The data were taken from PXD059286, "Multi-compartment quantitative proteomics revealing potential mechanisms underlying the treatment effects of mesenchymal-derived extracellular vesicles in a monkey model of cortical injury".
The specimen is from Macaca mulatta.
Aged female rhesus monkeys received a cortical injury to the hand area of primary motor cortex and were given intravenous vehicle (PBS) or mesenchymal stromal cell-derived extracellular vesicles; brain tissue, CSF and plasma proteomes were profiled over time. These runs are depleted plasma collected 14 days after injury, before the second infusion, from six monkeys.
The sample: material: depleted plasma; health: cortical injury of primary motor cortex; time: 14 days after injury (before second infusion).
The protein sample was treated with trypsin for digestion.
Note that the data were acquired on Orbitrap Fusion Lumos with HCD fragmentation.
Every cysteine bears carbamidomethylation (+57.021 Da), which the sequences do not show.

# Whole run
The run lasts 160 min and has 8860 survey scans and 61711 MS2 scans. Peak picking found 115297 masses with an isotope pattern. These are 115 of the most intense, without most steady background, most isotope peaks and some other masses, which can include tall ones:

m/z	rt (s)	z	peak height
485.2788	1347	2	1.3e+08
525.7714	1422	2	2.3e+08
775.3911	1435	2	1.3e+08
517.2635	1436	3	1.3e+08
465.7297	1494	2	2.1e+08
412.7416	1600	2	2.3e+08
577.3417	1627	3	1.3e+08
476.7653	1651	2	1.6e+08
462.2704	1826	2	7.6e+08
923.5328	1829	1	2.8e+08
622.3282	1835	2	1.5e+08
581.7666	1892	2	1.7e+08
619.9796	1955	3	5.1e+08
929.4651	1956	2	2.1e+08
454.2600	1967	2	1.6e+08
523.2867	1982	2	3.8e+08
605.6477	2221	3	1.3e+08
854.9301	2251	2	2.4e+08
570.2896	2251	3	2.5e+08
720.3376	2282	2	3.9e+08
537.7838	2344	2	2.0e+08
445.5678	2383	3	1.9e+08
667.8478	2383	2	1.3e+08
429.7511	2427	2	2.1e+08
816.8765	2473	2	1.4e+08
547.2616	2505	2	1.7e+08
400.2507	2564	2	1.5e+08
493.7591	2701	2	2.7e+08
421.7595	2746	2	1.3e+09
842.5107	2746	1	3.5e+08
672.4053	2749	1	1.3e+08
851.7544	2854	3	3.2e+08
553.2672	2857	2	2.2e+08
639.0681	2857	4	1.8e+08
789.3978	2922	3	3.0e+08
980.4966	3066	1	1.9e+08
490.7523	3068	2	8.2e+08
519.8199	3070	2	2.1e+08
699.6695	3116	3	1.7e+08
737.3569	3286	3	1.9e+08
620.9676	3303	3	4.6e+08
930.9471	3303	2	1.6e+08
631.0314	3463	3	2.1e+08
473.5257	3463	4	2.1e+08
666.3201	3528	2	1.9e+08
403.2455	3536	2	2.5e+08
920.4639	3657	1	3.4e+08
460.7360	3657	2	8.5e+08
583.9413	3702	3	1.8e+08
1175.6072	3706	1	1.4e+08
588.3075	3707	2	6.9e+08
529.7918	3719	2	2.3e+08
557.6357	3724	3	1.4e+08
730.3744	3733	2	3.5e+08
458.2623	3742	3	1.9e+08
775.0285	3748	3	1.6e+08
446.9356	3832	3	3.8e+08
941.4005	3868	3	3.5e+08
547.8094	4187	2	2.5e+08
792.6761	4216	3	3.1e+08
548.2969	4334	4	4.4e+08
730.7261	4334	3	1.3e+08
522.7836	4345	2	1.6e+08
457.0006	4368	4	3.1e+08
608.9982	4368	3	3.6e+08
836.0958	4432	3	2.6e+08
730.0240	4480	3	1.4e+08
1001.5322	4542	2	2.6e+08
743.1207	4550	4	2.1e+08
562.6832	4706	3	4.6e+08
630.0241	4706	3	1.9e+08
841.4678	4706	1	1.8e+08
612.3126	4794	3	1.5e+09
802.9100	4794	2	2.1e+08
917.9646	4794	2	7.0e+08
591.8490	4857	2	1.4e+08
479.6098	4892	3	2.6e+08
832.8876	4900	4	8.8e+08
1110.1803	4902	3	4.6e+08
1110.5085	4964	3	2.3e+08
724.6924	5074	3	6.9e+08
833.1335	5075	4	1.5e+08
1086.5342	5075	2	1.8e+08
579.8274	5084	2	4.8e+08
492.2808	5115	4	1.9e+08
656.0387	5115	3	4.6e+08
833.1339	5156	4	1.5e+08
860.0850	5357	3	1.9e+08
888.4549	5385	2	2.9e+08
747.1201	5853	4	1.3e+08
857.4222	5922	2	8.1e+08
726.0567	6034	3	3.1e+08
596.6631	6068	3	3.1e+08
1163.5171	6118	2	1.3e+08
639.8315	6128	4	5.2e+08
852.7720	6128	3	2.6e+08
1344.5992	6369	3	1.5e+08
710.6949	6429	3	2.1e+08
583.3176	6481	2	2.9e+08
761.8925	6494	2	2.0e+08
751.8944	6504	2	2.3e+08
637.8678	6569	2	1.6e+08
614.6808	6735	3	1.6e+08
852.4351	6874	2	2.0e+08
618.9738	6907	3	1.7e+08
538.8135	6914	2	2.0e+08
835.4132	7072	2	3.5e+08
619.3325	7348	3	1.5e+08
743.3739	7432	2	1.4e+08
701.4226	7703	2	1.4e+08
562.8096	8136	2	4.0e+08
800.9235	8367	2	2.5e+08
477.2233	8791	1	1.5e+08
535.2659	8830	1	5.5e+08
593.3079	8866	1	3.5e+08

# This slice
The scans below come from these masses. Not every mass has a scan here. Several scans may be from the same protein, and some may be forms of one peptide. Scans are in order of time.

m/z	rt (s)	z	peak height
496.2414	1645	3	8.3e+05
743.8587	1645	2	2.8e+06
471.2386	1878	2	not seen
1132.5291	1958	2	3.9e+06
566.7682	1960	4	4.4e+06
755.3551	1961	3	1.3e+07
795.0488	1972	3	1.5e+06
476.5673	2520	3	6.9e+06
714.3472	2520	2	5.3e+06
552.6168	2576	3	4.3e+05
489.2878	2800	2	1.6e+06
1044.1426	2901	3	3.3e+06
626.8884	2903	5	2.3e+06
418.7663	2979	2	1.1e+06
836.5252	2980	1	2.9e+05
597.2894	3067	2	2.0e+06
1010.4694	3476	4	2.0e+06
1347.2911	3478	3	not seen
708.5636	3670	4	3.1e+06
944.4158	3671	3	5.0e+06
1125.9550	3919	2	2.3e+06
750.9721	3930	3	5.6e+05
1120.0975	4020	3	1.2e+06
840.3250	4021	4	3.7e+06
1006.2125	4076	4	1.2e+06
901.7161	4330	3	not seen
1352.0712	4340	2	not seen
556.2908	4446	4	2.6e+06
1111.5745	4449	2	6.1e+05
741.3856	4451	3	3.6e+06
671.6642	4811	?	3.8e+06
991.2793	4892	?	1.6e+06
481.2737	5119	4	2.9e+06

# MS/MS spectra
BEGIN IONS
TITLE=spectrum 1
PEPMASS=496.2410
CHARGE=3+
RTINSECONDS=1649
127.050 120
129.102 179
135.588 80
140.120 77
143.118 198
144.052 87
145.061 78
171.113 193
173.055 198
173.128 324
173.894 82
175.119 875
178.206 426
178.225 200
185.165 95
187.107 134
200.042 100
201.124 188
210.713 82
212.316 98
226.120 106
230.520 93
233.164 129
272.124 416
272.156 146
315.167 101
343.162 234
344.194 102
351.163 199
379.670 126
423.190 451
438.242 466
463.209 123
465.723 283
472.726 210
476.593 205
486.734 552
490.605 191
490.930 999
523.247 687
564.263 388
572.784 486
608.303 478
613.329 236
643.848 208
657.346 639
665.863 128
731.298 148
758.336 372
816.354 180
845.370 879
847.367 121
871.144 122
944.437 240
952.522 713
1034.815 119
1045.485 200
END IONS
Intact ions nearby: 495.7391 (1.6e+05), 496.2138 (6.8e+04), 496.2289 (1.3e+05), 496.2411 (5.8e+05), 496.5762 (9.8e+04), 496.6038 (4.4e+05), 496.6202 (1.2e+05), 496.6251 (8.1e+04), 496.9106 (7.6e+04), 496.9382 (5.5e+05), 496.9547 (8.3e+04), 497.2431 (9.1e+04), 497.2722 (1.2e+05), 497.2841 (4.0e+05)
Annotated peaks: y1 +R (175.119), y3 +CQ (463.209), y4 +T (564.263), y5++ +H (351.163), y6 +G (758.336), y6++ (379.670), y7 +S (845.370), y7++ (423.190), y8 +V (944.437), y8++ (472.726), y9 +T (1045.485), y9++ (523.247), y10++ +V (572.784), y11++ +A (608.303), b2 +GD (173.055), b3 +V (272.124), b4 +A (343.162), a2 (145.061), a4 (315.167), internal-VA-CO (143.118), internal-VA (171.113), internal-VT-CO (173.128), internal-VS (187.107), internal-VT (201.124)
Top candidate: GDVAVTVSGHTCQR
Reliability: confident
From: a variant or close relative of Plasminogen (PLG, P12545)

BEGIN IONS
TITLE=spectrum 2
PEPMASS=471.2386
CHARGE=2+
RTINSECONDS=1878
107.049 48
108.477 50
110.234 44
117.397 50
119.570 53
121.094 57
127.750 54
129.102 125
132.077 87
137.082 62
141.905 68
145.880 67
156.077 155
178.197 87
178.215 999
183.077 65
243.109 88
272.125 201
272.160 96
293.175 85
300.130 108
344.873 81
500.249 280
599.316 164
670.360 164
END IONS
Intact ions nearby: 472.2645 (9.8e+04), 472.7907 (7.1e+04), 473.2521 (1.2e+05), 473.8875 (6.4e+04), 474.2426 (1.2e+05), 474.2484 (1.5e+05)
Relative to scan 1, the neutral mass is about 545.24 Da lighter. Recurring here: scan 1's b3. Shifted by that mass: scan 1's y7 to 300.130 (y3 here), y9 to 500.249 (y5 here).
Annotated peaks: y1 +H (156.077), y3 +SG (300.130), y5 +TV (500.249), y6 +V (599.316), y7 +A (670.360), b3 +GDV (272.125), internal-AVT (272.160)
Top candidate: GDVAVTVSGH
Reliability: confident
From: Plasminogen (PLG, P12545)

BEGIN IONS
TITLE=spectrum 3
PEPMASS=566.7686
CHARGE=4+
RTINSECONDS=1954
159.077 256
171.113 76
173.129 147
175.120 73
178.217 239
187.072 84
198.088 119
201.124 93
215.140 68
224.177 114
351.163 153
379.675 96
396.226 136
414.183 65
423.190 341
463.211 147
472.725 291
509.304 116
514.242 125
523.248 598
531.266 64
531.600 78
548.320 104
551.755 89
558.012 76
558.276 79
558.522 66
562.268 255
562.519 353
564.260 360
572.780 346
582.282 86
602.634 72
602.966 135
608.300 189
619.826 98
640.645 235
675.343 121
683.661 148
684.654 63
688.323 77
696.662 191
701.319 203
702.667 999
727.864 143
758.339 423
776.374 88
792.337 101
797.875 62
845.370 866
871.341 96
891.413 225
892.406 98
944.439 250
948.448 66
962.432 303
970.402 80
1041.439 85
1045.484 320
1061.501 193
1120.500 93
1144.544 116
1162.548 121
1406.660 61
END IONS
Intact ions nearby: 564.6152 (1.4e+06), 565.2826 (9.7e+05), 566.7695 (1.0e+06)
Relative to scan 1, the neutral mass is about 777.34 Da heavier. The peaks in common include that scan's y7, y7++, y8, y8++, y9, y9++, y10++ and y11++. Shifted by that mass: that scan's b4 to 1120.500 (b11 here).
Annotated peaks: y1 +R (175.120), y3 +CQ (463.211), y4 +T (564.260), y5 +H (701.319), y5++ (351.163), y6 +G (758.339), y6++ (379.675), y7 +S (845.370), y7++ (423.190), y8 +V (944.439), y8++ (472.725), y9 +T (1045.484), y9++ (523.248), y10 +V (1144.544), y10++ (572.780), y11++ +A (608.300), y16+++ (602.634), y17+++ +N (640.645), y18+++ +E (683.661), y19+++ +G (702.667), b2 +GT (159.077), b11 (1120.500), y7-H2O++ (414.183), y9-H2O++ (514.242), b3-H2O (198.088), b11-H2O++ (551.755), prec-H2O++++ (562.268), prec-NH3++++ (562.519), internal-VA (171.113), internal-VT-CO (173.129), internal-GE (187.072), internal-VT (201.124), y16+++ 13C (602.966)
Top candidate: GTGENYRGDVAVTVSGHTCQR
Reliability: confident
From: a variant or close relative of Plasminogen (PLG, P12545)

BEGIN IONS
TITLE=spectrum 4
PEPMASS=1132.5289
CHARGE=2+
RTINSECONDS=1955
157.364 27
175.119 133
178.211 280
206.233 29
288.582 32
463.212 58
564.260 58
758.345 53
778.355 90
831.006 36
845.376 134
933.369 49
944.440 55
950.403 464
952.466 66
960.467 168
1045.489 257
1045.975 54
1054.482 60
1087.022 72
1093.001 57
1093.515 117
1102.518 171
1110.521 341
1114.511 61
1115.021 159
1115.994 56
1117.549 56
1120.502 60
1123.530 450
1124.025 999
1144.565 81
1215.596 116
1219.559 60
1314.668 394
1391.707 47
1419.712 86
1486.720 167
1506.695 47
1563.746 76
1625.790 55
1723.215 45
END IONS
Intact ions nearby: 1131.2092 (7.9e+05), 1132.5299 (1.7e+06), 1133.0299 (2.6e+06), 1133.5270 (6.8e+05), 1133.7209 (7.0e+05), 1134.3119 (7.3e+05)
Same neutral mass as scan 3, at another charge and at about the same time. Shared peaks include that scan's y1, y3, y4, y6, y7, y8, y9 and y10.
Annotated peaks: y1 +R (175.119), y3 +CQ (463.212), y4 +T (564.260), y6 +GH (758.345), y7 +S (845.376), y8 +V (944.440), y9 +T (1045.489), y10 +V (1144.565), y11 +A (1215.596), y12 +V (1314.668), y14 +GD (1486.720), y17++ +NYR (960.467), b7 (778.355), b9 +GD (950.403), b11 +VA (1120.502), b12 +V (1219.559), b14 +TV (1419.712), b16 +SG (1563.746), y15-NH3 (1625.790), b9-NH3 (933.369), a14 (1391.707), prec-H2O++ (1123.530), prec-NH3++ (1124.025)
Top candidate: GTGENYRGDVAVTVSGHTCQR
Reliability: confident
From: a variant or close relative of Plasminogen (PLG, P12545)

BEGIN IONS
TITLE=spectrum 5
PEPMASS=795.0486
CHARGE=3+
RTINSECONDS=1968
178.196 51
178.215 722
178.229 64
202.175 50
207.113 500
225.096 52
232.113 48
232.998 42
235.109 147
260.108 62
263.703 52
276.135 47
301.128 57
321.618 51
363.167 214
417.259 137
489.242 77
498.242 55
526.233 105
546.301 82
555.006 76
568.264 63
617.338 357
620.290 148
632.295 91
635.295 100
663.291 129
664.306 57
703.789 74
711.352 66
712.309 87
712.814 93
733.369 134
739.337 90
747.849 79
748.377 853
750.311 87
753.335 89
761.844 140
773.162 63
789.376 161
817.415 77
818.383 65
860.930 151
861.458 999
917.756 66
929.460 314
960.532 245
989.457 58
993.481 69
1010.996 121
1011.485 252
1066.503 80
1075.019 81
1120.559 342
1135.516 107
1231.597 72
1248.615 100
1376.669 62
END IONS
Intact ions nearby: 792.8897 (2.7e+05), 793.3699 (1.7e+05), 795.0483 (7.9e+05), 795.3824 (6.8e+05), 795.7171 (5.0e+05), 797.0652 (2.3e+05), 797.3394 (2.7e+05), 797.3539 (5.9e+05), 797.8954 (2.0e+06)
Annotated peaks: y3 +NRK (417.259), y4 +E (546.301), y5 +A (617.338), y6 +M (748.377), y7 +I (861.458), y8 +V (960.532), y9 +C (1120.559), y10 +Q (1248.615), y11 +Q (1376.669), y13++ +KE (817.415), y14++ +S (860.930), y15++ +H (929.460), y16++ +Y (1010.996), y17++ +Q (1075.019), b2 +SF (235.109), b3 +Q (363.167), b4 +Y (526.233), b5 +H (663.291), b9 (1135.516), b9++ (568.264), b10++ +Q (632.295), b11++ +C (712.309), b12++ +V (761.844), b13++ +I (818.383), y10-NH3 (1231.597), y17-NH3++ (1066.503), b8-H2O (989.457), b11-NH3++ (703.789), b12-NH3++ (753.335), a2 (207.113), a5 (635.295), prec-NH3+++ (789.376), internal-CV-CO (232.113), internal-CV (260.108), internal-FQ (276.135), internal-YH (301.128), b11++ 13C (712.814)
Top candidate: SFQYHSKEQQCVIMAENRK
Reliability: confident
From: Plasminogen (PLG, P12545)

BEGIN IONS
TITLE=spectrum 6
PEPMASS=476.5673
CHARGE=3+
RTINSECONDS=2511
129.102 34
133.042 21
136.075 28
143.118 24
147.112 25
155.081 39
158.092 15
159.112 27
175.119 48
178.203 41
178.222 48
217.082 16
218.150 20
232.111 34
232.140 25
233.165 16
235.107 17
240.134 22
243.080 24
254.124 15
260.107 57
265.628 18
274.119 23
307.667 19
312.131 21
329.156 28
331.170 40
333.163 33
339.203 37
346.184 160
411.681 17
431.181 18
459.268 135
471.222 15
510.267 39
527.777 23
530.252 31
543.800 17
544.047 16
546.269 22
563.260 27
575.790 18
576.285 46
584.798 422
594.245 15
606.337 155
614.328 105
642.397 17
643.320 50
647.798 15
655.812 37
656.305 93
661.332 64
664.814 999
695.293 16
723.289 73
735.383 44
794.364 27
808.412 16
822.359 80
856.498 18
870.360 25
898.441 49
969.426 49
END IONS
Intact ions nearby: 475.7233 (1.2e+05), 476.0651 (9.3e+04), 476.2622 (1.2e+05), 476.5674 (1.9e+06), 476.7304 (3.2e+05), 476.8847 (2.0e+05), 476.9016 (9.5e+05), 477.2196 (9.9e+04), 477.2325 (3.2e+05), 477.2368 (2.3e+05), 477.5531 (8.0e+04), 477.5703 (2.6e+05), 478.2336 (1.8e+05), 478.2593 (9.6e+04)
Annotated peaks: y1 +R (175.119), y2 +G (232.140), y3 +N (346.184), y4 +L (459.268), y5 +F (606.337), y6 +E (735.383), y7 +Y (898.441), y8++ +R (527.777), y9++ +N (584.798), y10++ +C (664.814), b2 +VC (260.107), b4 +NR (530.252), b4++ (265.628), b6 +YE (822.359), b6++ (411.681), b7 +F (969.426), y1-NH3 (158.092), y3-NH3 (329.156), y9-H2O++ (575.790), y9-NH3++ (576.285), y10-H2O++ (655.812), y10-NH3++ (656.305), a2 (232.111), a6 (794.364), internal-CNR (431.181), internal-NRYE (563.260), internal-CNRY (594.245), C(cam) immonium (133.042), Y immonium (136.075)
Top candidate: VCNRYEFLNGR
Reliability: confident
From: a variant or close relative of Plasminogen (PLG, P12545)

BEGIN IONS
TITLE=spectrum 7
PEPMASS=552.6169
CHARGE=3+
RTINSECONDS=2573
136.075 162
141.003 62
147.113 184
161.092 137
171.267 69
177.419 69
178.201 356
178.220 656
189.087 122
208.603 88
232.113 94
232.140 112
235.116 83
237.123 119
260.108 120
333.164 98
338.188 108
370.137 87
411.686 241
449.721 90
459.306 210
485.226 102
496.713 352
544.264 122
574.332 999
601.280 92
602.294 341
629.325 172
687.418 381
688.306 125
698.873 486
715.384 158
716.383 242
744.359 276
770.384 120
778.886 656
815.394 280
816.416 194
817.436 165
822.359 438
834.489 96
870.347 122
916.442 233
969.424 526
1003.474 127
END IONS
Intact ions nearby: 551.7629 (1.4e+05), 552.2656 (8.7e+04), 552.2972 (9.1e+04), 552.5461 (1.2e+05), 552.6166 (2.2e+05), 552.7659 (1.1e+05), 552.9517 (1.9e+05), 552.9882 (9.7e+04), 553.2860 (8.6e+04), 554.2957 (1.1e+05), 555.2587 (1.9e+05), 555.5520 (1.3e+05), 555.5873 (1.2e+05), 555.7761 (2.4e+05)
Relative to scan 6, the neutral mass is about 228.15 Da heavier. The peaks in common include scan 6's b2, b6, b6++ and b7. Shifted by that mass, divided by the ion's charge: that scan's y3 to 574.332 (y5 here), y4 to 687.418 (y6 here), y5 to 834.489 (y7 here), y9++ to 698.873 (y11++ here), y10++ to 778.886 (y12++ here).
Annotated peaks: y1 +K (147.113), y4 +GRV (459.306), y5 +N(+0.98) (574.332), y6 +L (687.418), y7 +F (834.489), y11++ (698.873), y12++ +C (778.886), b2 +VC (260.108), b6 (822.359), b6++ (411.686), b7 +F (969.424), y12-NH3++ (770.384), a2 (232.113), Y immonium (136.075)
Top candidate: VCNRYEFLN(+0.98)GRVK
Reliability: confident
From: a variant or close relative of Plasminogen (PLG, P12545)

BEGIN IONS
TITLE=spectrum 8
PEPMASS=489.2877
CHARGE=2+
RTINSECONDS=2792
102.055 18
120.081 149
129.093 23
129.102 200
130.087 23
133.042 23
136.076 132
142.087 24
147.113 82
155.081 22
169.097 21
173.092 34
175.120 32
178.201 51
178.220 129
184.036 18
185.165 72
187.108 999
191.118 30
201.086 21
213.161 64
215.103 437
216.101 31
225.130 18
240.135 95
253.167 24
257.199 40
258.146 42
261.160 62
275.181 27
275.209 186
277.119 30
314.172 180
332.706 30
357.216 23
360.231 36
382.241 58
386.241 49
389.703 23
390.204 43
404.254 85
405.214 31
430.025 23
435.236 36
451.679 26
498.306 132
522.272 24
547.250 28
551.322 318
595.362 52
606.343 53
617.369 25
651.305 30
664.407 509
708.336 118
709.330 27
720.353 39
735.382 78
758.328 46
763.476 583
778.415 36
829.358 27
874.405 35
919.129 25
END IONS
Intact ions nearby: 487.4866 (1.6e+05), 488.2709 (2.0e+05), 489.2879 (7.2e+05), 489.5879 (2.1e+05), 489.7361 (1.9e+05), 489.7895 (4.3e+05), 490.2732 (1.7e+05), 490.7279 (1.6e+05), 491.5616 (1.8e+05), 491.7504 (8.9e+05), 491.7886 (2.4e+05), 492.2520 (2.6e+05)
Annotated peaks: y1 +K (147.113), y2 +K (275.209), y3 +E (404.254), y4 +F (551.322), y5 +L (664.407), y5++ (332.706), y6 +V (763.476), y6++ (382.241), b2 +DV (215.103), b3 +V (314.172), y1-H2O (129.102), y1-NH3 (130.087), y2-H2O (257.199), y3-H2O (386.241), a2 (187.108), internal-VL-CO (185.165), internal-VL (213.161), internal-EK-H2O (240.135), internal-EK (258.146), internal-LF (261.160), internal-FE (277.119), internal-VLF (360.231), internal-LFE (390.204), internal-FEK (405.214), E immonium (102.055), F immonium (120.081)
Top candidate: DVVLFEKK
Reliability: confident
From: Plasminogen (PLG, P12545)

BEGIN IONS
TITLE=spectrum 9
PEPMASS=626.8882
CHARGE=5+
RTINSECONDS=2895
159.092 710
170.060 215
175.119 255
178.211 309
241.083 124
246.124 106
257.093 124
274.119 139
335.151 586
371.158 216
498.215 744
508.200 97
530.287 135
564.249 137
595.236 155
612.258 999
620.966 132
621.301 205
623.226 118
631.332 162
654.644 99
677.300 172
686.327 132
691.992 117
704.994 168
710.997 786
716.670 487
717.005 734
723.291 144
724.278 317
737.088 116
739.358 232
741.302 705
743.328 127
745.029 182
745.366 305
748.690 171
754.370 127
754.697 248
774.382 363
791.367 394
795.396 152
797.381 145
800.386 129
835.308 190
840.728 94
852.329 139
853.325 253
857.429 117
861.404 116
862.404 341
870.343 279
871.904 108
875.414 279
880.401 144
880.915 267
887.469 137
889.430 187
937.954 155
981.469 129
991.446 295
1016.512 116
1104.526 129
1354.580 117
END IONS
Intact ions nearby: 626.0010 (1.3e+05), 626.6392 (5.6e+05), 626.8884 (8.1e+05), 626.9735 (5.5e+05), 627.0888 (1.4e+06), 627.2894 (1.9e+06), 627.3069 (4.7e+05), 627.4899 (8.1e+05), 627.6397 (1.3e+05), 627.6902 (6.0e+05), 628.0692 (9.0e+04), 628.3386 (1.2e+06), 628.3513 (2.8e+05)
Annotated peaks: y1 +R (175.119), y2 +C (335.151), y3 +Y (498.215), y4 +N (612.258), y5 +E (741.302), y5++ (371.158), y6 +E (870.343), y11++ (677.300), y15++ (880.401), y22+++ (861.404), b2 +WS (274.119), b12++ (686.327), b16++ (889.430), b17++ +P (937.954), b18++ +S (981.469), b18+++ (654.644), b20+++ +EG (716.670), b21+++ +L (754.370), b22+++ +E (797.381), y4-NH3 (595.236), y5-H2O (723.291), y5-NH3 (724.278), y6-H2O (852.329), y6-NH3 (853.325), b16-NH3++ (880.915), a2 (246.124), W immonium (159.092), b20+++ 13C (717.005)
Top candidate: WSSTSPHRPTFSPATHPSEGLEENYCR
Reliability: confident
From: Plasminogen (PLG, P12545)

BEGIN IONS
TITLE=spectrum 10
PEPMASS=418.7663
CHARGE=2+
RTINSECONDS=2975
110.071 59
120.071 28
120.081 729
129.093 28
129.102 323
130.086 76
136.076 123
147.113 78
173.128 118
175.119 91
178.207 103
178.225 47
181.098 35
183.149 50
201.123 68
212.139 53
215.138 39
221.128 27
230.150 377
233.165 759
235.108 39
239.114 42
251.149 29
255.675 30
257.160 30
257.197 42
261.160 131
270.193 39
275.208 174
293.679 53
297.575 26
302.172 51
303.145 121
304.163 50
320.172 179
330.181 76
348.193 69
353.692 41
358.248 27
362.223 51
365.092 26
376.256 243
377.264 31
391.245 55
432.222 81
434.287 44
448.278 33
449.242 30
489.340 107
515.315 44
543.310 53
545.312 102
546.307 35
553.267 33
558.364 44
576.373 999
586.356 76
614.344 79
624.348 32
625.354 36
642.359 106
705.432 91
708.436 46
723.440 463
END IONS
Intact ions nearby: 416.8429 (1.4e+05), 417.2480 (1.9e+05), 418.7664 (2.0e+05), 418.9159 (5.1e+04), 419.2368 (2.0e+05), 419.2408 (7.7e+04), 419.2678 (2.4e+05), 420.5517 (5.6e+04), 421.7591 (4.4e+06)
Annotated peaks: y1 +K (147.113), y2 +K (275.208), y3 +T (376.256), y4 +I (489.340), y5 +S (576.373), y6 +F (723.440), y6++ (362.223), b2 +LF (261.160), b3 +S (348.193), y1-H2O (129.102), y1-NH3 (130.086), y2-H2O (257.197), y3-H2O (358.248), y5-H2O (558.364), y6-H2O (705.432), b3-H2O (330.181), a2 (233.165), internal-SI-CO (173.128), internal-SI (201.123), internal-TK-H2O (212.139), internal-IT (215.138), internal-TK (230.150), internal-FS (235.108), internal-SIT (302.172), internal-FSIT (449.242), F immonium (120.081)
Top candidate: LFSITKK
Reliability: confident
From: Plasminogen (PLG, P12545)

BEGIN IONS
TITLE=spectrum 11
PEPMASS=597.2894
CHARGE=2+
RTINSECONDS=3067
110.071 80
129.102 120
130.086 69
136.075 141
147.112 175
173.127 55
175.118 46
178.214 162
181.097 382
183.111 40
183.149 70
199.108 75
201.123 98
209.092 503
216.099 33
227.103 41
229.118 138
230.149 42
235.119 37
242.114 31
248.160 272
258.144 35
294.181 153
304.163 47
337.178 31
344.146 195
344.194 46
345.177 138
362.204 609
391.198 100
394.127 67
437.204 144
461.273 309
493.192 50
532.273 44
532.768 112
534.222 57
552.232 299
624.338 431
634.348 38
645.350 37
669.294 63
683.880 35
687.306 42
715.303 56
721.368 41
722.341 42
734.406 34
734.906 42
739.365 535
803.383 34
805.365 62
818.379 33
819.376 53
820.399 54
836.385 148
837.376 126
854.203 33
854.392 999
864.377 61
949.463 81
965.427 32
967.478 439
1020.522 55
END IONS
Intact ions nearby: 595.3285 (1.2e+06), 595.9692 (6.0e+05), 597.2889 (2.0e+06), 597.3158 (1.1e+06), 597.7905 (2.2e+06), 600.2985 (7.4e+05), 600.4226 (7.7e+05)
Annotated peaks: y1 +K (147.112), y2 +T (248.160), y3 +N (362.204), y4 +V (461.273), y5 +Y (624.338), y6 +D (739.365), y7 +D (854.392), y8 +L (967.478), y9++ +P (532.768), b2 +EP (227.103), y1-H2O (129.102), y1-NH3 (130.086), y2-H2O (230.149), y3-H2O (344.194), y3-NH3 (345.177), y6-NH3 (722.341), y7-H2O (836.385), y8-H2O (949.463), b2-H2O (209.092), b4-H2O (437.204), b5-H2O (552.232), a2 (199.108), internal-LD-CO (201.123), internal-NT (216.099), internal-LD (229.118), internal-LDD (344.146), internal-DDY (394.127), internal-DDYV (493.192), Y immonium (136.075)
Top candidate: EPLDDYVNTK
Reliability: confident
From: Plasminogen (PLG, P12545)

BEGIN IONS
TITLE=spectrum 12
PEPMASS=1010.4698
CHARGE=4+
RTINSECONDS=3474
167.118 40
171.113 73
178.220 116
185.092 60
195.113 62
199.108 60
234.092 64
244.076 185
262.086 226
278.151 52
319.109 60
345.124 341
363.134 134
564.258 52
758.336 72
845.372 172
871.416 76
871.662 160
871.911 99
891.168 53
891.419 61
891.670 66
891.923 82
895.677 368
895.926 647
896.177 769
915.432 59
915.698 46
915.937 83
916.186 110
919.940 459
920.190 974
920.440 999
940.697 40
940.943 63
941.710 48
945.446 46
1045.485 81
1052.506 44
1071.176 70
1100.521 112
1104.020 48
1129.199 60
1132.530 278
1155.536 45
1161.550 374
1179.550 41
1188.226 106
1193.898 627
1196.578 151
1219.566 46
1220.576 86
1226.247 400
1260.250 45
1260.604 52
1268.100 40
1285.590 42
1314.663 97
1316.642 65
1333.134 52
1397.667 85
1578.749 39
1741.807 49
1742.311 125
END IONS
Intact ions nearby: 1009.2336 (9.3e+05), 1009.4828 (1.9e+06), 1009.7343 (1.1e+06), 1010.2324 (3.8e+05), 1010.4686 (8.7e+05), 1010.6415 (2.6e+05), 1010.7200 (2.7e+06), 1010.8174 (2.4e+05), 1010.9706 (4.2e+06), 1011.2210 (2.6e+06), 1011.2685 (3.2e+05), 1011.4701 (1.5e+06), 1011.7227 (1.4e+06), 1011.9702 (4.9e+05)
Compared with scan 3, this peptide measures about 1774.80 Da heavier. Shared peaks include scan 3's y4, y6, y7 and y9.
Annotated peaks: y4 (564.258), y6 +GH (758.336), y7 +S (845.372), y9 +TV (1045.485), y12 +VAV (1314.663), y20++ (1104.020), y21++ +G (1132.530), y22++ +K (1196.578), y24++ +CL (1333.134), y29+++ (1071.176), y31+++ +SS (1129.199), y32++ +P (1741.807), y32+++ (1161.550), y33+++ +P (1193.898), y34+++ +P (1226.247), y34++++ (919.940), b2 +CT (262.086), b3 +T (363.134), b2-H2O (244.076), b3-H2O (345.124), a2 (234.092), y34++++ 13C (920.190), y34++++ 13C2 (920.440), y32++ 13C (1742.311)
Top candidate: CTTPPPSSGPTYQCLKGTGENYRGDVAVTVSGHTCQR
Reliability: fairly confident
From: a variant or close relative of Plasminogen (PLG, P12545)

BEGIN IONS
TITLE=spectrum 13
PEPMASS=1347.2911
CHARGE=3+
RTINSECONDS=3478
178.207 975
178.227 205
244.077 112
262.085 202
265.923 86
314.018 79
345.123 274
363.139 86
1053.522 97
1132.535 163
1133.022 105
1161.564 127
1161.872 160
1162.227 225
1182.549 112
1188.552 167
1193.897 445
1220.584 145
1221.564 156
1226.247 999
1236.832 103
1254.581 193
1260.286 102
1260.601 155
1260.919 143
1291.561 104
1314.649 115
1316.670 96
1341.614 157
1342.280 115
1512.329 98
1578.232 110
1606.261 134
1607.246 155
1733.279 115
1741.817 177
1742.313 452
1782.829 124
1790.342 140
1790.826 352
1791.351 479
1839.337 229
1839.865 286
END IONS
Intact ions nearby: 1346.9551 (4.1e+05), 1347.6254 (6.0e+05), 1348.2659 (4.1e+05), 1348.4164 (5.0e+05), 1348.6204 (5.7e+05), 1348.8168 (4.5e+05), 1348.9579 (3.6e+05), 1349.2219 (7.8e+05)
Annotated peaks: y12 (1314.649), y21++ (1132.535), y29++ (1606.261), y32++ +PSS (1741.817), y33++ +P (1790.342), y34+++ +P (1226.247), b2 +CT (262.085), b3 +T (363.139), y32-NH3++ (1733.279), b2-H2O (244.077), b3-H2O (345.123), y32++ 13C (1742.313)
Top candidate: CTTPPPSSGPTYQCLKGTGENYRGDVAVTVSGHTCQR selected as M+1
Reliability: tentative
From: a variant or close relative of Plasminogen (PLG, P12545), if the peptide is right

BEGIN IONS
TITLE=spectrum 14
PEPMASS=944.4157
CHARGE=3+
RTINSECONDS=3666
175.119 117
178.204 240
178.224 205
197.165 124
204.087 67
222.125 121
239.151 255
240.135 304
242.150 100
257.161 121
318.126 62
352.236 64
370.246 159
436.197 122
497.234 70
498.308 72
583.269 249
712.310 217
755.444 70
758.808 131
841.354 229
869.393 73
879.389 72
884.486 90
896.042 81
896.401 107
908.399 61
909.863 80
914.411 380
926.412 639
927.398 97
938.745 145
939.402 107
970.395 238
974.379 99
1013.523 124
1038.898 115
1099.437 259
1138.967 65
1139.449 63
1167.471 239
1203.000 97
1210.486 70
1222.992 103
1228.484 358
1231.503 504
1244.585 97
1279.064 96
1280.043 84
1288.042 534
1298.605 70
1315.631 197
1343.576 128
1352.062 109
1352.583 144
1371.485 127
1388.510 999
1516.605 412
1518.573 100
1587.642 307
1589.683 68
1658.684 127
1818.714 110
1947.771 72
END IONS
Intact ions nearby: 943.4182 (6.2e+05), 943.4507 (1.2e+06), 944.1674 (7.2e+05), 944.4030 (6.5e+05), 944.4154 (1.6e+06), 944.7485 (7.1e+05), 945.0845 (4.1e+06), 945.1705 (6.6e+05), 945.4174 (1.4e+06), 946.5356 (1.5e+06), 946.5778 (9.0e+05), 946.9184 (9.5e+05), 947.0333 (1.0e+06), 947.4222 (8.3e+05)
Annotated peaks: y1 +R (175.119), y3 +TC (436.197), y4 +F (583.269), y5 +E (712.310), y6 +E (841.354), y7 +E (970.395), y8 +E (1099.437), y9 +E (1228.484), y10 +C (1388.510), y11 +K (1516.605), y11++ (758.808), y12 +A (1587.642), y13 +A (1658.684), y14 +C (1818.714), y14++ (909.863), y15 +E (1947.771), y15++ (974.379), y16++ +E (1038.898), y18++ +SI (1138.967), y19++ +G (1167.471), y20++ +A (1203.000), y21++ +G (1231.503), y22++ +L (1288.042), y23++ +Q (1352.062), b2 +KQ (257.161), b3 +L (370.246), b5 +GA (498.308), b8 +GSI (755.444), b9 +E (884.486), b10 +E (1013.523), b12 +CA (1244.585), b13 +A (1315.631), y2-NH3 (318.126), y10-NH3 (1371.485), y21-NH3++ (1222.992), b2-H2O (239.151), b2-NH3 (240.135), b3-H2O (352.236), b13-NH3 (1298.605), prec-NH3+++ (938.745), internal-QL (242.150)
Top candidate: KQLGAGSIEECAAKCEEEEEFTCR
Reliability: confident
From: Plasminogen (PLG, P12545)

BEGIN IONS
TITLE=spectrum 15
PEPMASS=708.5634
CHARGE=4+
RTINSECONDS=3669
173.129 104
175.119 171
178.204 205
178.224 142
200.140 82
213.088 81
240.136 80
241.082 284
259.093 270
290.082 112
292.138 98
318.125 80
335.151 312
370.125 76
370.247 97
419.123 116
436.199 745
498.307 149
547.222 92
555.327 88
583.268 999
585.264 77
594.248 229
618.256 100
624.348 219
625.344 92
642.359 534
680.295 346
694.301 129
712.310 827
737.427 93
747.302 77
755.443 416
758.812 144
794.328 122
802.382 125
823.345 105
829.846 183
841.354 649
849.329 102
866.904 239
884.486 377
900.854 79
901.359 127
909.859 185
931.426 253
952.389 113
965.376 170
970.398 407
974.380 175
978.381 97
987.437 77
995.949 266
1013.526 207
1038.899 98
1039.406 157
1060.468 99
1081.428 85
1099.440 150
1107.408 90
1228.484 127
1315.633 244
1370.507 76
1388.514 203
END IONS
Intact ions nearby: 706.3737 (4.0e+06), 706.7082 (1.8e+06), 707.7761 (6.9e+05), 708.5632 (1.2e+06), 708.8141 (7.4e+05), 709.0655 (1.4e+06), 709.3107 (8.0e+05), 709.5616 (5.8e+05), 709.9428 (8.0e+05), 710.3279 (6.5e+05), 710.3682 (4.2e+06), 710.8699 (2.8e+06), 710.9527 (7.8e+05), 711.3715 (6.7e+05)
The same neutral mass as scan 14, in a different charge state and at about the same time. Recurring here: that scan's y7, y8, y9, y10, y11++, y14++, y15++ and y16++.
Annotated peaks: y1 +R (175.119), y2 +C (335.151), y3 +T (436.199), y4 +F (583.268), y4++ (292.138), y5 +E (712.310), y6 +E (841.354), y7 +E (970.398), y8 +E (1099.440), y9 +E (1228.484), y10 +C (1388.514), y11++ +K (758.812), y12++ +A (794.328), y13++ +A (829.846), y14++ +C (909.859), y15++ +E (974.380), y16++ +E (1038.899), b3 +KQL (370.247), b5 +GA (498.307), b6 +G (555.327), b7 +S (642.359), b8 +I (755.443), b9 +E (884.486), b10 +E (1013.526), b13 +CAA (1315.633), b15++ +KC (802.382), b16++ +E (866.904), b17++ +E (931.426), b18++ +E (995.949), b19++ +E (1060.468), y2-NH3 (318.125), y5-H2O (694.301), y6-H2O (823.345), y7-H2O (952.389), y8-H2O (1081.428), y10-H2O (1370.507), y14-H2O++ (900.854), y15-H2O++ (965.376), b2-NH3 (240.136), b7-H2O (624.348), b8-H2O (737.427), b18-NH3++ (987.437), internal-AK (200.140), internal-EE-H2O (241.082), internal-EE (259.093), internal-EC (290.082), internal-EEC (419.123), internal-KCEE (547.222), y14-H2O++ 13C (901.359), y16++ 13C (1039.406)
Top candidate: KQLGAGSIEECAAKCEEEEEFTCR
Reliability: confident
From: Plasminogen (PLG, P12545)

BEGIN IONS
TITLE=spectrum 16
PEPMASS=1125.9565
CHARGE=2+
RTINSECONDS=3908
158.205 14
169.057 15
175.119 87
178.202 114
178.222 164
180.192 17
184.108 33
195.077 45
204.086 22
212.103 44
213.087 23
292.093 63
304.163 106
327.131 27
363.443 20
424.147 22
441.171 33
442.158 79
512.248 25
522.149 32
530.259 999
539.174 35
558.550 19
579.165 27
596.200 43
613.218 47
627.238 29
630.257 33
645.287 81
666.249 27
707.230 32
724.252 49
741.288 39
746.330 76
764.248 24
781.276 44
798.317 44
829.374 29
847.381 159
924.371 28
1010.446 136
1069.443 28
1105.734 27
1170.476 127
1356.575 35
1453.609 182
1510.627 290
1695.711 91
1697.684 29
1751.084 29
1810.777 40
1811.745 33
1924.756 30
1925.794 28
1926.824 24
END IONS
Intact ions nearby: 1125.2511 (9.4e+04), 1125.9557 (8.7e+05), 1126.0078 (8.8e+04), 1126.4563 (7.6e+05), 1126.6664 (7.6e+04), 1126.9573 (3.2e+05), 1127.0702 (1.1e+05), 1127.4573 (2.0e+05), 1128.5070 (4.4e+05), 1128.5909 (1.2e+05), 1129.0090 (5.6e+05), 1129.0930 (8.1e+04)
Annotated peaks: y1 +R (175.119), y2 +E (304.163), y4 +PE (530.259), y5 +D (645.287), y6 +T (746.330), y7 +T (847.381), y8 +Y (1010.446), y9 +C (1170.476), y10 +W (1356.575), y11 +P (1453.609), y12 +G (1510.627), y14 +GQ (1695.711), y16 +ND (1924.756), b2 +NP (212.103), b3 +D (327.131), b4 +N (441.171), b6 +DG (613.218), b7 +Q (741.288), y4-H2O (512.248), y7-H2O (829.374), b2-NH3 (195.077), b4-NH3 (424.147), b5-NH3 (539.174), b6-NH3 (596.200), b7-NH3 (724.252), b8-NH3 (781.276), a2 (184.108), internal-PD (213.087), internal-PDND (442.158), internal-PDNDGQ (627.238)
Top candidate: NPDNDGQGPWCYTTDPEER
Reliability: confident
From: Plasminogen (PLG, P12545)

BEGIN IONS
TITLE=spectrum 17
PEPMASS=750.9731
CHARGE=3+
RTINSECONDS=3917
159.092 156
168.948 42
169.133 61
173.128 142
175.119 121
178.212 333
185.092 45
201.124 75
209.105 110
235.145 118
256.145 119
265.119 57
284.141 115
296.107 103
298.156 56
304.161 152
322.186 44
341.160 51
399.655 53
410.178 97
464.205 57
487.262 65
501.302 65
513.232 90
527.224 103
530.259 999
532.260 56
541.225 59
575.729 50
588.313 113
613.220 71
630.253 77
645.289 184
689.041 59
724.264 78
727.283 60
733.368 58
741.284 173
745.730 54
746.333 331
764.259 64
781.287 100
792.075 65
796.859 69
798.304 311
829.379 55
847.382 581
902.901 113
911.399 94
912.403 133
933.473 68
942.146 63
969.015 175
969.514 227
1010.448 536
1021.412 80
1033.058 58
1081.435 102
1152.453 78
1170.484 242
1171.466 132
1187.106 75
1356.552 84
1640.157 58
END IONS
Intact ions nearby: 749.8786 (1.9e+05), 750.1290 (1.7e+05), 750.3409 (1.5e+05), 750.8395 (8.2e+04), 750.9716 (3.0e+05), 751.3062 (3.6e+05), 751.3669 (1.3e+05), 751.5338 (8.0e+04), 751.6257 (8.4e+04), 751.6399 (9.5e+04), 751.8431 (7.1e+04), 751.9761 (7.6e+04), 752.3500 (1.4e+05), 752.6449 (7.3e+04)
The same neutral mass as scan 16, at another charge and at about the same time. Recurring here: that scan's y2, y4, y5, y6, y7, y8, y9 and y10.
Annotated peaks: y1 +R (175.119), y2 +E (304.161), y4 +PE (530.259), y5 +D (645.289), y6 +T (746.333), y7 +T (847.382), y8 +Y (1010.448), y9 +C (1170.484), y10 +W (1356.552), b6 (613.220), b7 +Q (741.284), b8 +G (798.304), b10 +PW (1081.435), y4-NH3 (513.232), y7-H2O (829.379), y9-H2O (1152.453), b7-NH3 (724.264), b8-NH3 (781.287), internal-PW-CO (256.145), internal-YT (265.119), internal-PW (284.141), internal-GPW (341.160), W immonium (159.092)
Top candidate: NPDNDGQGPWCYTTDPEER
Reliability: confident
From: Plasminogen (PLG, P12545)

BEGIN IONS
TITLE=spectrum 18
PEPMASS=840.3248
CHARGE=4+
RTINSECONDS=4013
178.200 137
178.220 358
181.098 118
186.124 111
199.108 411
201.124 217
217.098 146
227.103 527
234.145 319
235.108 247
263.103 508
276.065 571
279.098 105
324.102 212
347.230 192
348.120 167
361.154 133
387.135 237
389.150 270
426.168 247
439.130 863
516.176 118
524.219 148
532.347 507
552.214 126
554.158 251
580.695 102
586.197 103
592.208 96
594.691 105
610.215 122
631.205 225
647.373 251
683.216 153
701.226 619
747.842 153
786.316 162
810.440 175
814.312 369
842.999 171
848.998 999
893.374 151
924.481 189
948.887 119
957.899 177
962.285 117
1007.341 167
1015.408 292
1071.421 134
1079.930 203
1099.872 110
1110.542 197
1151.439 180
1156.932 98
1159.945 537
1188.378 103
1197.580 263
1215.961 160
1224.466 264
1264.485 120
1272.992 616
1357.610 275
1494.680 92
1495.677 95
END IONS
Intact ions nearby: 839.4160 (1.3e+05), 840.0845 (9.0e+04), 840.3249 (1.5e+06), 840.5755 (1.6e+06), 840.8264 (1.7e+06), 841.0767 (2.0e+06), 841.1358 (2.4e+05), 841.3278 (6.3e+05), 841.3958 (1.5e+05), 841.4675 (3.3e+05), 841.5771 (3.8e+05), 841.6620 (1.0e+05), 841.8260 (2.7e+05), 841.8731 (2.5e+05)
Annotated peaks: y2 +SK (234.145), y3 +I (347.230), y5 +GK (532.347), y6 +D (647.373), y7 +Y (810.440), y8 +N (924.481), y10 +GE (1110.542), y11 +S (1197.580), y12 +C (1357.610), y13 +H (1494.680), y13++ (747.842), y15++ +CM (893.374), y16++ +E (957.899), y17++ +D (1015.408), y18++ +E (1079.930), y19++ +C (1159.945), y20++ +E (1224.466), y21++ +P (1272.992), y21+++ (848.998), b2 +FD (263.103), b3 +Y (426.168), b4 +C (586.197), b5 +D (701.226), b6 +I (814.312), y16-H2O++ (948.887), y18-NH3++ (1071.421), y19-NH3++ (1151.439), y20-NH3++ (1215.961), y21-NH3++ (1264.485), b5-H2O (683.216), a2 (235.108), a6 (786.316), internal-GK (186.124), internal-PE-CO (199.108), internal-IS (201.124), internal-PE (227.103), internal-CD (276.065), internal-DY (279.098), internal-YC (324.102), internal-PEC (387.135), internal-CDI (389.150), internal-DYC (439.130), internal-PECE (516.176), internal-YCDI (552.214), internal-DYCD (554.158), internal-PECED (631.205), y13 13C (1495.677)
Top candidate: FDYCDIPECEDECMHCSGENYDGKISK
Reliability: confident
From: Plasminogen (PLG, P12545)

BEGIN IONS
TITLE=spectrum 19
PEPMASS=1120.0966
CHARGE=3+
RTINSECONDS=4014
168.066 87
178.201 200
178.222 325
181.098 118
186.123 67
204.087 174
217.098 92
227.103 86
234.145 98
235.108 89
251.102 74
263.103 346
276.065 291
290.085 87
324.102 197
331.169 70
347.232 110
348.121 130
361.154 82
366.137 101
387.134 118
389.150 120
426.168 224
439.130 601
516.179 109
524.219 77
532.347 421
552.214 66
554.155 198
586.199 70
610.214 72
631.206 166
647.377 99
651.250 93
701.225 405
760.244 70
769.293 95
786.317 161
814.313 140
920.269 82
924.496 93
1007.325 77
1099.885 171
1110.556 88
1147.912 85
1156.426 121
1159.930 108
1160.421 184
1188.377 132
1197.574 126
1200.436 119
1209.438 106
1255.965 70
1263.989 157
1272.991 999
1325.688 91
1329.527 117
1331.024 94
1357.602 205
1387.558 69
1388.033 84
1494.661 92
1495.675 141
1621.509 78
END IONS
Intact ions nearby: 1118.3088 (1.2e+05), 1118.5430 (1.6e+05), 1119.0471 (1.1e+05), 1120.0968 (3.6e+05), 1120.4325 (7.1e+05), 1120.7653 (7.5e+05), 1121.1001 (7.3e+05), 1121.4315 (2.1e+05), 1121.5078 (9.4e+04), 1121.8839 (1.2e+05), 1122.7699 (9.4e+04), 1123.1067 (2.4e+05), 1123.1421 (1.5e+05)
Same neutral mass as scan 18, in a different charge state and at about the same time. Shared peaks include scan 18's y6, y8, y10, y11, y12, y13, y19++ and y21++.
Annotated peaks: y2 +SK (234.145), y3 +I (347.232), y5 +GK (532.347), y6 +D (647.377), y8 +NY (924.496), y10 +GE (1110.556), y11 +S (1197.574), y12 +C (1357.602), y13 +H (1494.661), y19++ (1159.930), y21++ +PE (1272.991), y22++ +I (1329.527), b2 +FD (263.103), b3 +Y (426.168), b4 +C (586.199), b5 +D (701.225), b6 +I (814.313), b9 +PEC (1200.436), y21-H2O++ (1263.989), a2 (235.108), a6 (786.317), internal-GK (186.123), internal-PE (227.103), internal-CD (276.065), internal-YC (324.102), internal-PEC (387.134), internal-CDI (389.150), internal-DYC (439.130), internal-PECE (516.179), internal-YCDI (552.214), internal-DYCD (554.155), internal-PECED (631.206), internal-PECEDE (760.244), y13 13C (1495.675)
Top candidate: FDYCDIPECEDECMHCSGENYDGKISK
Reliability: confident
From: Plasminogen (PLG, P12545)

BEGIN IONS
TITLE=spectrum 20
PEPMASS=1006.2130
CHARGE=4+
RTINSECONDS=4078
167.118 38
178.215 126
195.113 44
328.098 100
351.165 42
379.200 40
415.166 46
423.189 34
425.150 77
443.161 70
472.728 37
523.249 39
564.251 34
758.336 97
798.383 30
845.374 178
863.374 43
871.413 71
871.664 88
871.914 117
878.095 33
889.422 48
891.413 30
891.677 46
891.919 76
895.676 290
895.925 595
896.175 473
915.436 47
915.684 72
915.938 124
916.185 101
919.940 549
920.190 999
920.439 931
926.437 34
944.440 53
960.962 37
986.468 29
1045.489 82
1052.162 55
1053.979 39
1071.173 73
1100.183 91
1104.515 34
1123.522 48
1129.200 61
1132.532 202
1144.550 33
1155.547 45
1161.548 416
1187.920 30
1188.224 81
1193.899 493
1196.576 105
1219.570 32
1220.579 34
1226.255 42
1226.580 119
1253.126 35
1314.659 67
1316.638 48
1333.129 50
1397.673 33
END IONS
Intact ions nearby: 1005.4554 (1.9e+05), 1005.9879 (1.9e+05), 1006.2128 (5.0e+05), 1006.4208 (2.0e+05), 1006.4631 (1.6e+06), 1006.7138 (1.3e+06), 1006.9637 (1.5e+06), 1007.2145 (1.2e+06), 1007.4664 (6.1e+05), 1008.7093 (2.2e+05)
Annotated peaks: no assignments
Top candidate: not identified

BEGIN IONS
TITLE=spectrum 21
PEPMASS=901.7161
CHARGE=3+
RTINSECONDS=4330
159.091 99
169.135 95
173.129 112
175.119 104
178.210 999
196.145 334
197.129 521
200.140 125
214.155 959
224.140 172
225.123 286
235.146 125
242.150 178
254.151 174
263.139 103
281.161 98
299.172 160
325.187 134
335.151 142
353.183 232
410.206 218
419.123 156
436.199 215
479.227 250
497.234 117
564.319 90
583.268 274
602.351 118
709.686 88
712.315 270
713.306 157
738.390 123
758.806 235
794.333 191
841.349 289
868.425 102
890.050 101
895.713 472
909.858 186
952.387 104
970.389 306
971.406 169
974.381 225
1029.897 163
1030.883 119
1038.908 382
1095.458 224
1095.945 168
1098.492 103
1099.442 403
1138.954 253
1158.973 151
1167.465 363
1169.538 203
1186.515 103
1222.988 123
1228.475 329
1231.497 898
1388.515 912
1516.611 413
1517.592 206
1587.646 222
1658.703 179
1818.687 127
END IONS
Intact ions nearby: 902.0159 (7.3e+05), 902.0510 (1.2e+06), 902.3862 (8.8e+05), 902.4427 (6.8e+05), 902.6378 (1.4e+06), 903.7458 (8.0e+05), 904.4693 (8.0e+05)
Compared with scan 15, the neutral mass is about 128.10 Da lighter. Shared peaks include that scan's y8, y9, y10, y11++, y12++, y14++, y15++ and y16++. Moved by the same mass: scan 15's b3 to 242.150 (b2 here).
Annotated peaks: y1 +R (175.119), y2 +C (335.151), y3 +T (436.199), y4 +F (583.268), y5 +E (712.315), y6 +E (841.349), y7 +E (970.389), y8 +E (1099.442), y9 +E (1228.475), y10 +C (1388.515), y11 +K (1516.611), y11++ (758.806), y12 +A (1587.646), y12++ (794.333), y13 +A (1658.703), y14 +C (1818.687), y14++ (909.858), y15++ +E (974.381), y16++ +E (1038.908), y17++ +I (1095.458), y18++ +S (1138.954), y19++ +G (1167.465), y21++ +GA (1231.497), b2 +QL (242.150), b3 +G (299.172), y7-H2O (952.387), y16-H2O++ (1029.897), y19-NH3++ (1158.973), y21-NH3++ (1222.988), b2-H2O (224.140), b2-NH3 (225.123), b3-H2O (281.161), b4-NH3 (353.183), b5-NH3 (410.206), b6-NH3 (497.234), b8-H2O (738.390), b11-H2O (1098.492), b12-H2O (1169.538), a2 (214.155), prec-H2O+++ (895.713), internal-AK (200.140), internal-EEC (419.123)
Top candidate: QLGAGSIEECAAKCEEEEEFTCR
Reliability: confident
From: Plasminogen (PLG, P12545)

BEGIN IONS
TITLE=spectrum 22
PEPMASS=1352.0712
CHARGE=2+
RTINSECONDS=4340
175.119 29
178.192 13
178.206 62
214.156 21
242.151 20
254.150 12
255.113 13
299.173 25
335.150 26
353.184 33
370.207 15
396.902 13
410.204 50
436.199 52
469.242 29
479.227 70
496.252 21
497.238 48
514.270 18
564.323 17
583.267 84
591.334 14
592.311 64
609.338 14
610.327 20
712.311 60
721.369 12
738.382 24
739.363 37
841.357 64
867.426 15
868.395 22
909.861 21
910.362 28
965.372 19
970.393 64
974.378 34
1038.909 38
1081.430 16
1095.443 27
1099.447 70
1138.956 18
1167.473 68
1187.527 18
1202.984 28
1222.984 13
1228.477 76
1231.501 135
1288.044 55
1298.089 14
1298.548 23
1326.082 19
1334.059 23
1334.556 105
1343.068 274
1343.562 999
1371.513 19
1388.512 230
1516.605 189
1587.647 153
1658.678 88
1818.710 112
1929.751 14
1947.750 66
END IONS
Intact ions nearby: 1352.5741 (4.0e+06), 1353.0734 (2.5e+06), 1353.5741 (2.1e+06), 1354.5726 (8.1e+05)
Same neutral mass as scan 21, in a different charge state and at about the same time. The peaks in common include that scan's y14, y14++, y15++, y16++, y17++, y18++, y19++ and y21++.
Annotated peaks: y1 +R (175.119), y2 +C (335.150), y3 +T (436.199), y4 +F (583.267), y5 +E (712.311), y6 +E (841.357), y7 +E (970.393), y8 +E (1099.447), y9 +E (1228.477), y10 +C (1388.512), y11 +K (1516.605), y12 +A (1587.647), y13 +A (1658.678), y14 +C (1818.710), y14++ (909.861), y15 +E (1947.750), y15++ (974.378), y16++ +E (1038.909), y17++ +I (1095.443), y18++ +S (1138.956), y19++ +G (1167.473), y20++ +A (1202.984), y21++ +G (1231.501), y22++ +L (1288.044), b2 +QL (242.151), b3 +G (299.173), b4 +A (370.207), b6 +GS (514.270), b12 (1187.527), y8-H2O (1081.430), y15-H2O (1929.751), y15-H2O++ (965.372), y21-NH3++ (1222.984), b4-NH3 (353.184), b5-NH3 (410.204), b6-H2O (496.252), b6-NH3 (497.238), b7-H2O (609.338), b7-NH3 (610.327), b8-H2O (738.382), b8-NH3 (739.363), b9-H2O (867.426), b9-NH3 (868.395), a2 (214.156), prec-H2O++ (1343.068), prec-NH3++ (1343.562), y14++ 13C (910.362)
Top candidate: QLGAGSIEECAAKCEEEEEFTCR
Reliability: confident
From: Plasminogen (PLG, P12545)

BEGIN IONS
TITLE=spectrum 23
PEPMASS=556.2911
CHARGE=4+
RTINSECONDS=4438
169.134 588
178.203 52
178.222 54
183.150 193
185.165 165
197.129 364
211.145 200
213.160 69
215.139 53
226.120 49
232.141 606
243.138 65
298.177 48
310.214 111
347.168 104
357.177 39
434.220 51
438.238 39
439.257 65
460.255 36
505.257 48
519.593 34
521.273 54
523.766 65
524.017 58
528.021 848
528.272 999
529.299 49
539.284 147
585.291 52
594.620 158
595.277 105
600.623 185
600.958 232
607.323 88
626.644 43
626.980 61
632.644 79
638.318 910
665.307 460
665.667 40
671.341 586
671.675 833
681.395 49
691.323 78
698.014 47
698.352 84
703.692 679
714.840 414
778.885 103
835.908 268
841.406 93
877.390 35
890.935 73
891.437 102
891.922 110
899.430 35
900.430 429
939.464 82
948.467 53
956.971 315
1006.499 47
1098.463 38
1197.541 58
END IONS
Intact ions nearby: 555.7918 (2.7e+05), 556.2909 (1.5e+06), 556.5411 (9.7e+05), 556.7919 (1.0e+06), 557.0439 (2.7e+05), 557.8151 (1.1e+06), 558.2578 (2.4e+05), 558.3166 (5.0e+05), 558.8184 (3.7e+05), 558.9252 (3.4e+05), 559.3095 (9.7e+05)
Annotated peaks: y2 +GR (232.141), y3 +N(+0.98) (347.168), y4 +L (460.255), y5 +F (607.323), y7 +YE (899.430), y8++ +R (528.272), y9++ +N (585.291), y10++ +C (665.307), y11++ +V (714.840), y12++ +K (778.885), y12+++ (519.593), y13++ +N (835.908), y14++ +E (900.430), y14+++ (600.623), y15++ +I (956.971), y15+++ (638.318), y16++ +V (1006.499), y16+++ (671.341), y17+++ +P (703.692), y17++++ (528.021), b2 +LP (211.145), b3 +V (310.214), b13+++ (539.284), y14-NH3++ (891.922), y15-NH3++ (948.467), a2 (183.150), internal-PV-CO (169.134), internal-VI-CO (185.165), internal-PV (197.129), internal-VI (213.160), internal-IEN (357.177), internal-NRY (434.220), internal-PVIE (439.257), internal-PVIENK (681.395), y14+++ 13C (600.958), y16+++ 13C (671.675)
Top candidate: LPVIENKVCNRYEFLN(+0.98)GR
Reliability: confident
From: a variant or close relative of Plasminogen (PLG, P12545)

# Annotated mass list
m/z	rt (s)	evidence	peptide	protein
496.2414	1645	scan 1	GDVAVTVSGHTCQR	a variant or close relative of PLG
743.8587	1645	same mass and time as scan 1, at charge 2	GDVAVTVSGHTCQR	a variant or close relative of PLG
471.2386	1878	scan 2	GDVAVTVSGH	PLG
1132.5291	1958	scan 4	GTGENYRGDVAVTVSGHTCQR	a variant or close relative of PLG
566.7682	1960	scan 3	GTGENYRGDVAVTVSGHTCQR	a variant or close relative of PLG
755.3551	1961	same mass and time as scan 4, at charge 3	GTGENYRGDVAVTVSGHTCQR	a variant or close relative of PLG
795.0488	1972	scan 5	SFQYHSKEQQCVIMAENRK	PLG
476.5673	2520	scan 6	VCNRYEFLNGR	a variant or close relative of PLG
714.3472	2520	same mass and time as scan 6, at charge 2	VCNRYEFLNGR	a variant or close relative of PLG
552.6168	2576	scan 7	VCNRYEFLN(+0.98)GRVK	a variant or close relative of PLG
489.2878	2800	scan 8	DVVLFEKK	PLG
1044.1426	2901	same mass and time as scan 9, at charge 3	WSSTSPHRPTFSPATHPSEGLEENYCR	PLG
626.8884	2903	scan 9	WSSTSPHRPTFSPATHPSEGLEENYCR	PLG
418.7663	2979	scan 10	LFSITKK	PLG
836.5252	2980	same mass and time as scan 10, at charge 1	LFSITKK	PLG
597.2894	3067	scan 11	EPLDDYVNTK	PLG
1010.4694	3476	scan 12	CTTPPPSSGPTYQCLKGTGENYRGDVAVTVSGHTCQR	a variant or close relative of PLG
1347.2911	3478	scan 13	CTTPPPSSGPTYQCLKGTGENYRGDVAVTVSGHTCQR selected as M+1 (uncertain)	a variant or close relative of PLG, if the peptide is right
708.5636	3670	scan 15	KQLGAGSIEECAAKCEEEEEFTCR	PLG
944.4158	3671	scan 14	KQLGAGSIEECAAKCEEEEEFTCR	PLG
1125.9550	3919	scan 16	NPDNDGQGPWCYTTDPEER	PLG
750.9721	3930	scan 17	NPDNDGQGPWCYTTDPEER	PLG
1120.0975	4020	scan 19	FDYCDIPECEDECMHCSGENYDGKISK	PLG
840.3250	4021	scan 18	FDYCDIPECEDECMHCSGENYDGKISK	PLG
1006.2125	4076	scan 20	no label	-
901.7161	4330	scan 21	QLGAGSIEECAAKCEEEEEFTCR	PLG
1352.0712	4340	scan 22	QLGAGSIEECAAKCEEEEEFTCR	PLG
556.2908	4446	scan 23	LPVIENKVCNRYEFLN(+0.98)GR	a variant or close relative of PLG
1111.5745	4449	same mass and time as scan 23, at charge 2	LPVIENKVCNRYEFLN(+0.98)GR	a variant or close relative of PLG
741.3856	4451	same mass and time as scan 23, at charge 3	LPVIENKVCNRYEFLN(+0.98)GR	a variant or close relative of PLG
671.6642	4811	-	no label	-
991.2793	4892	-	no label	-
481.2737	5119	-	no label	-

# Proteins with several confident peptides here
- Scans 1, 2, 3, 4, 5, 6, 7, 8, 9, 10, 11, 12, 14, 15, 16, 17, 18, 19, 21, 22 and 23: 16 peptides of Plasminogen (PLG, P12545) or of its close relatives. Scan 13 may belong here too.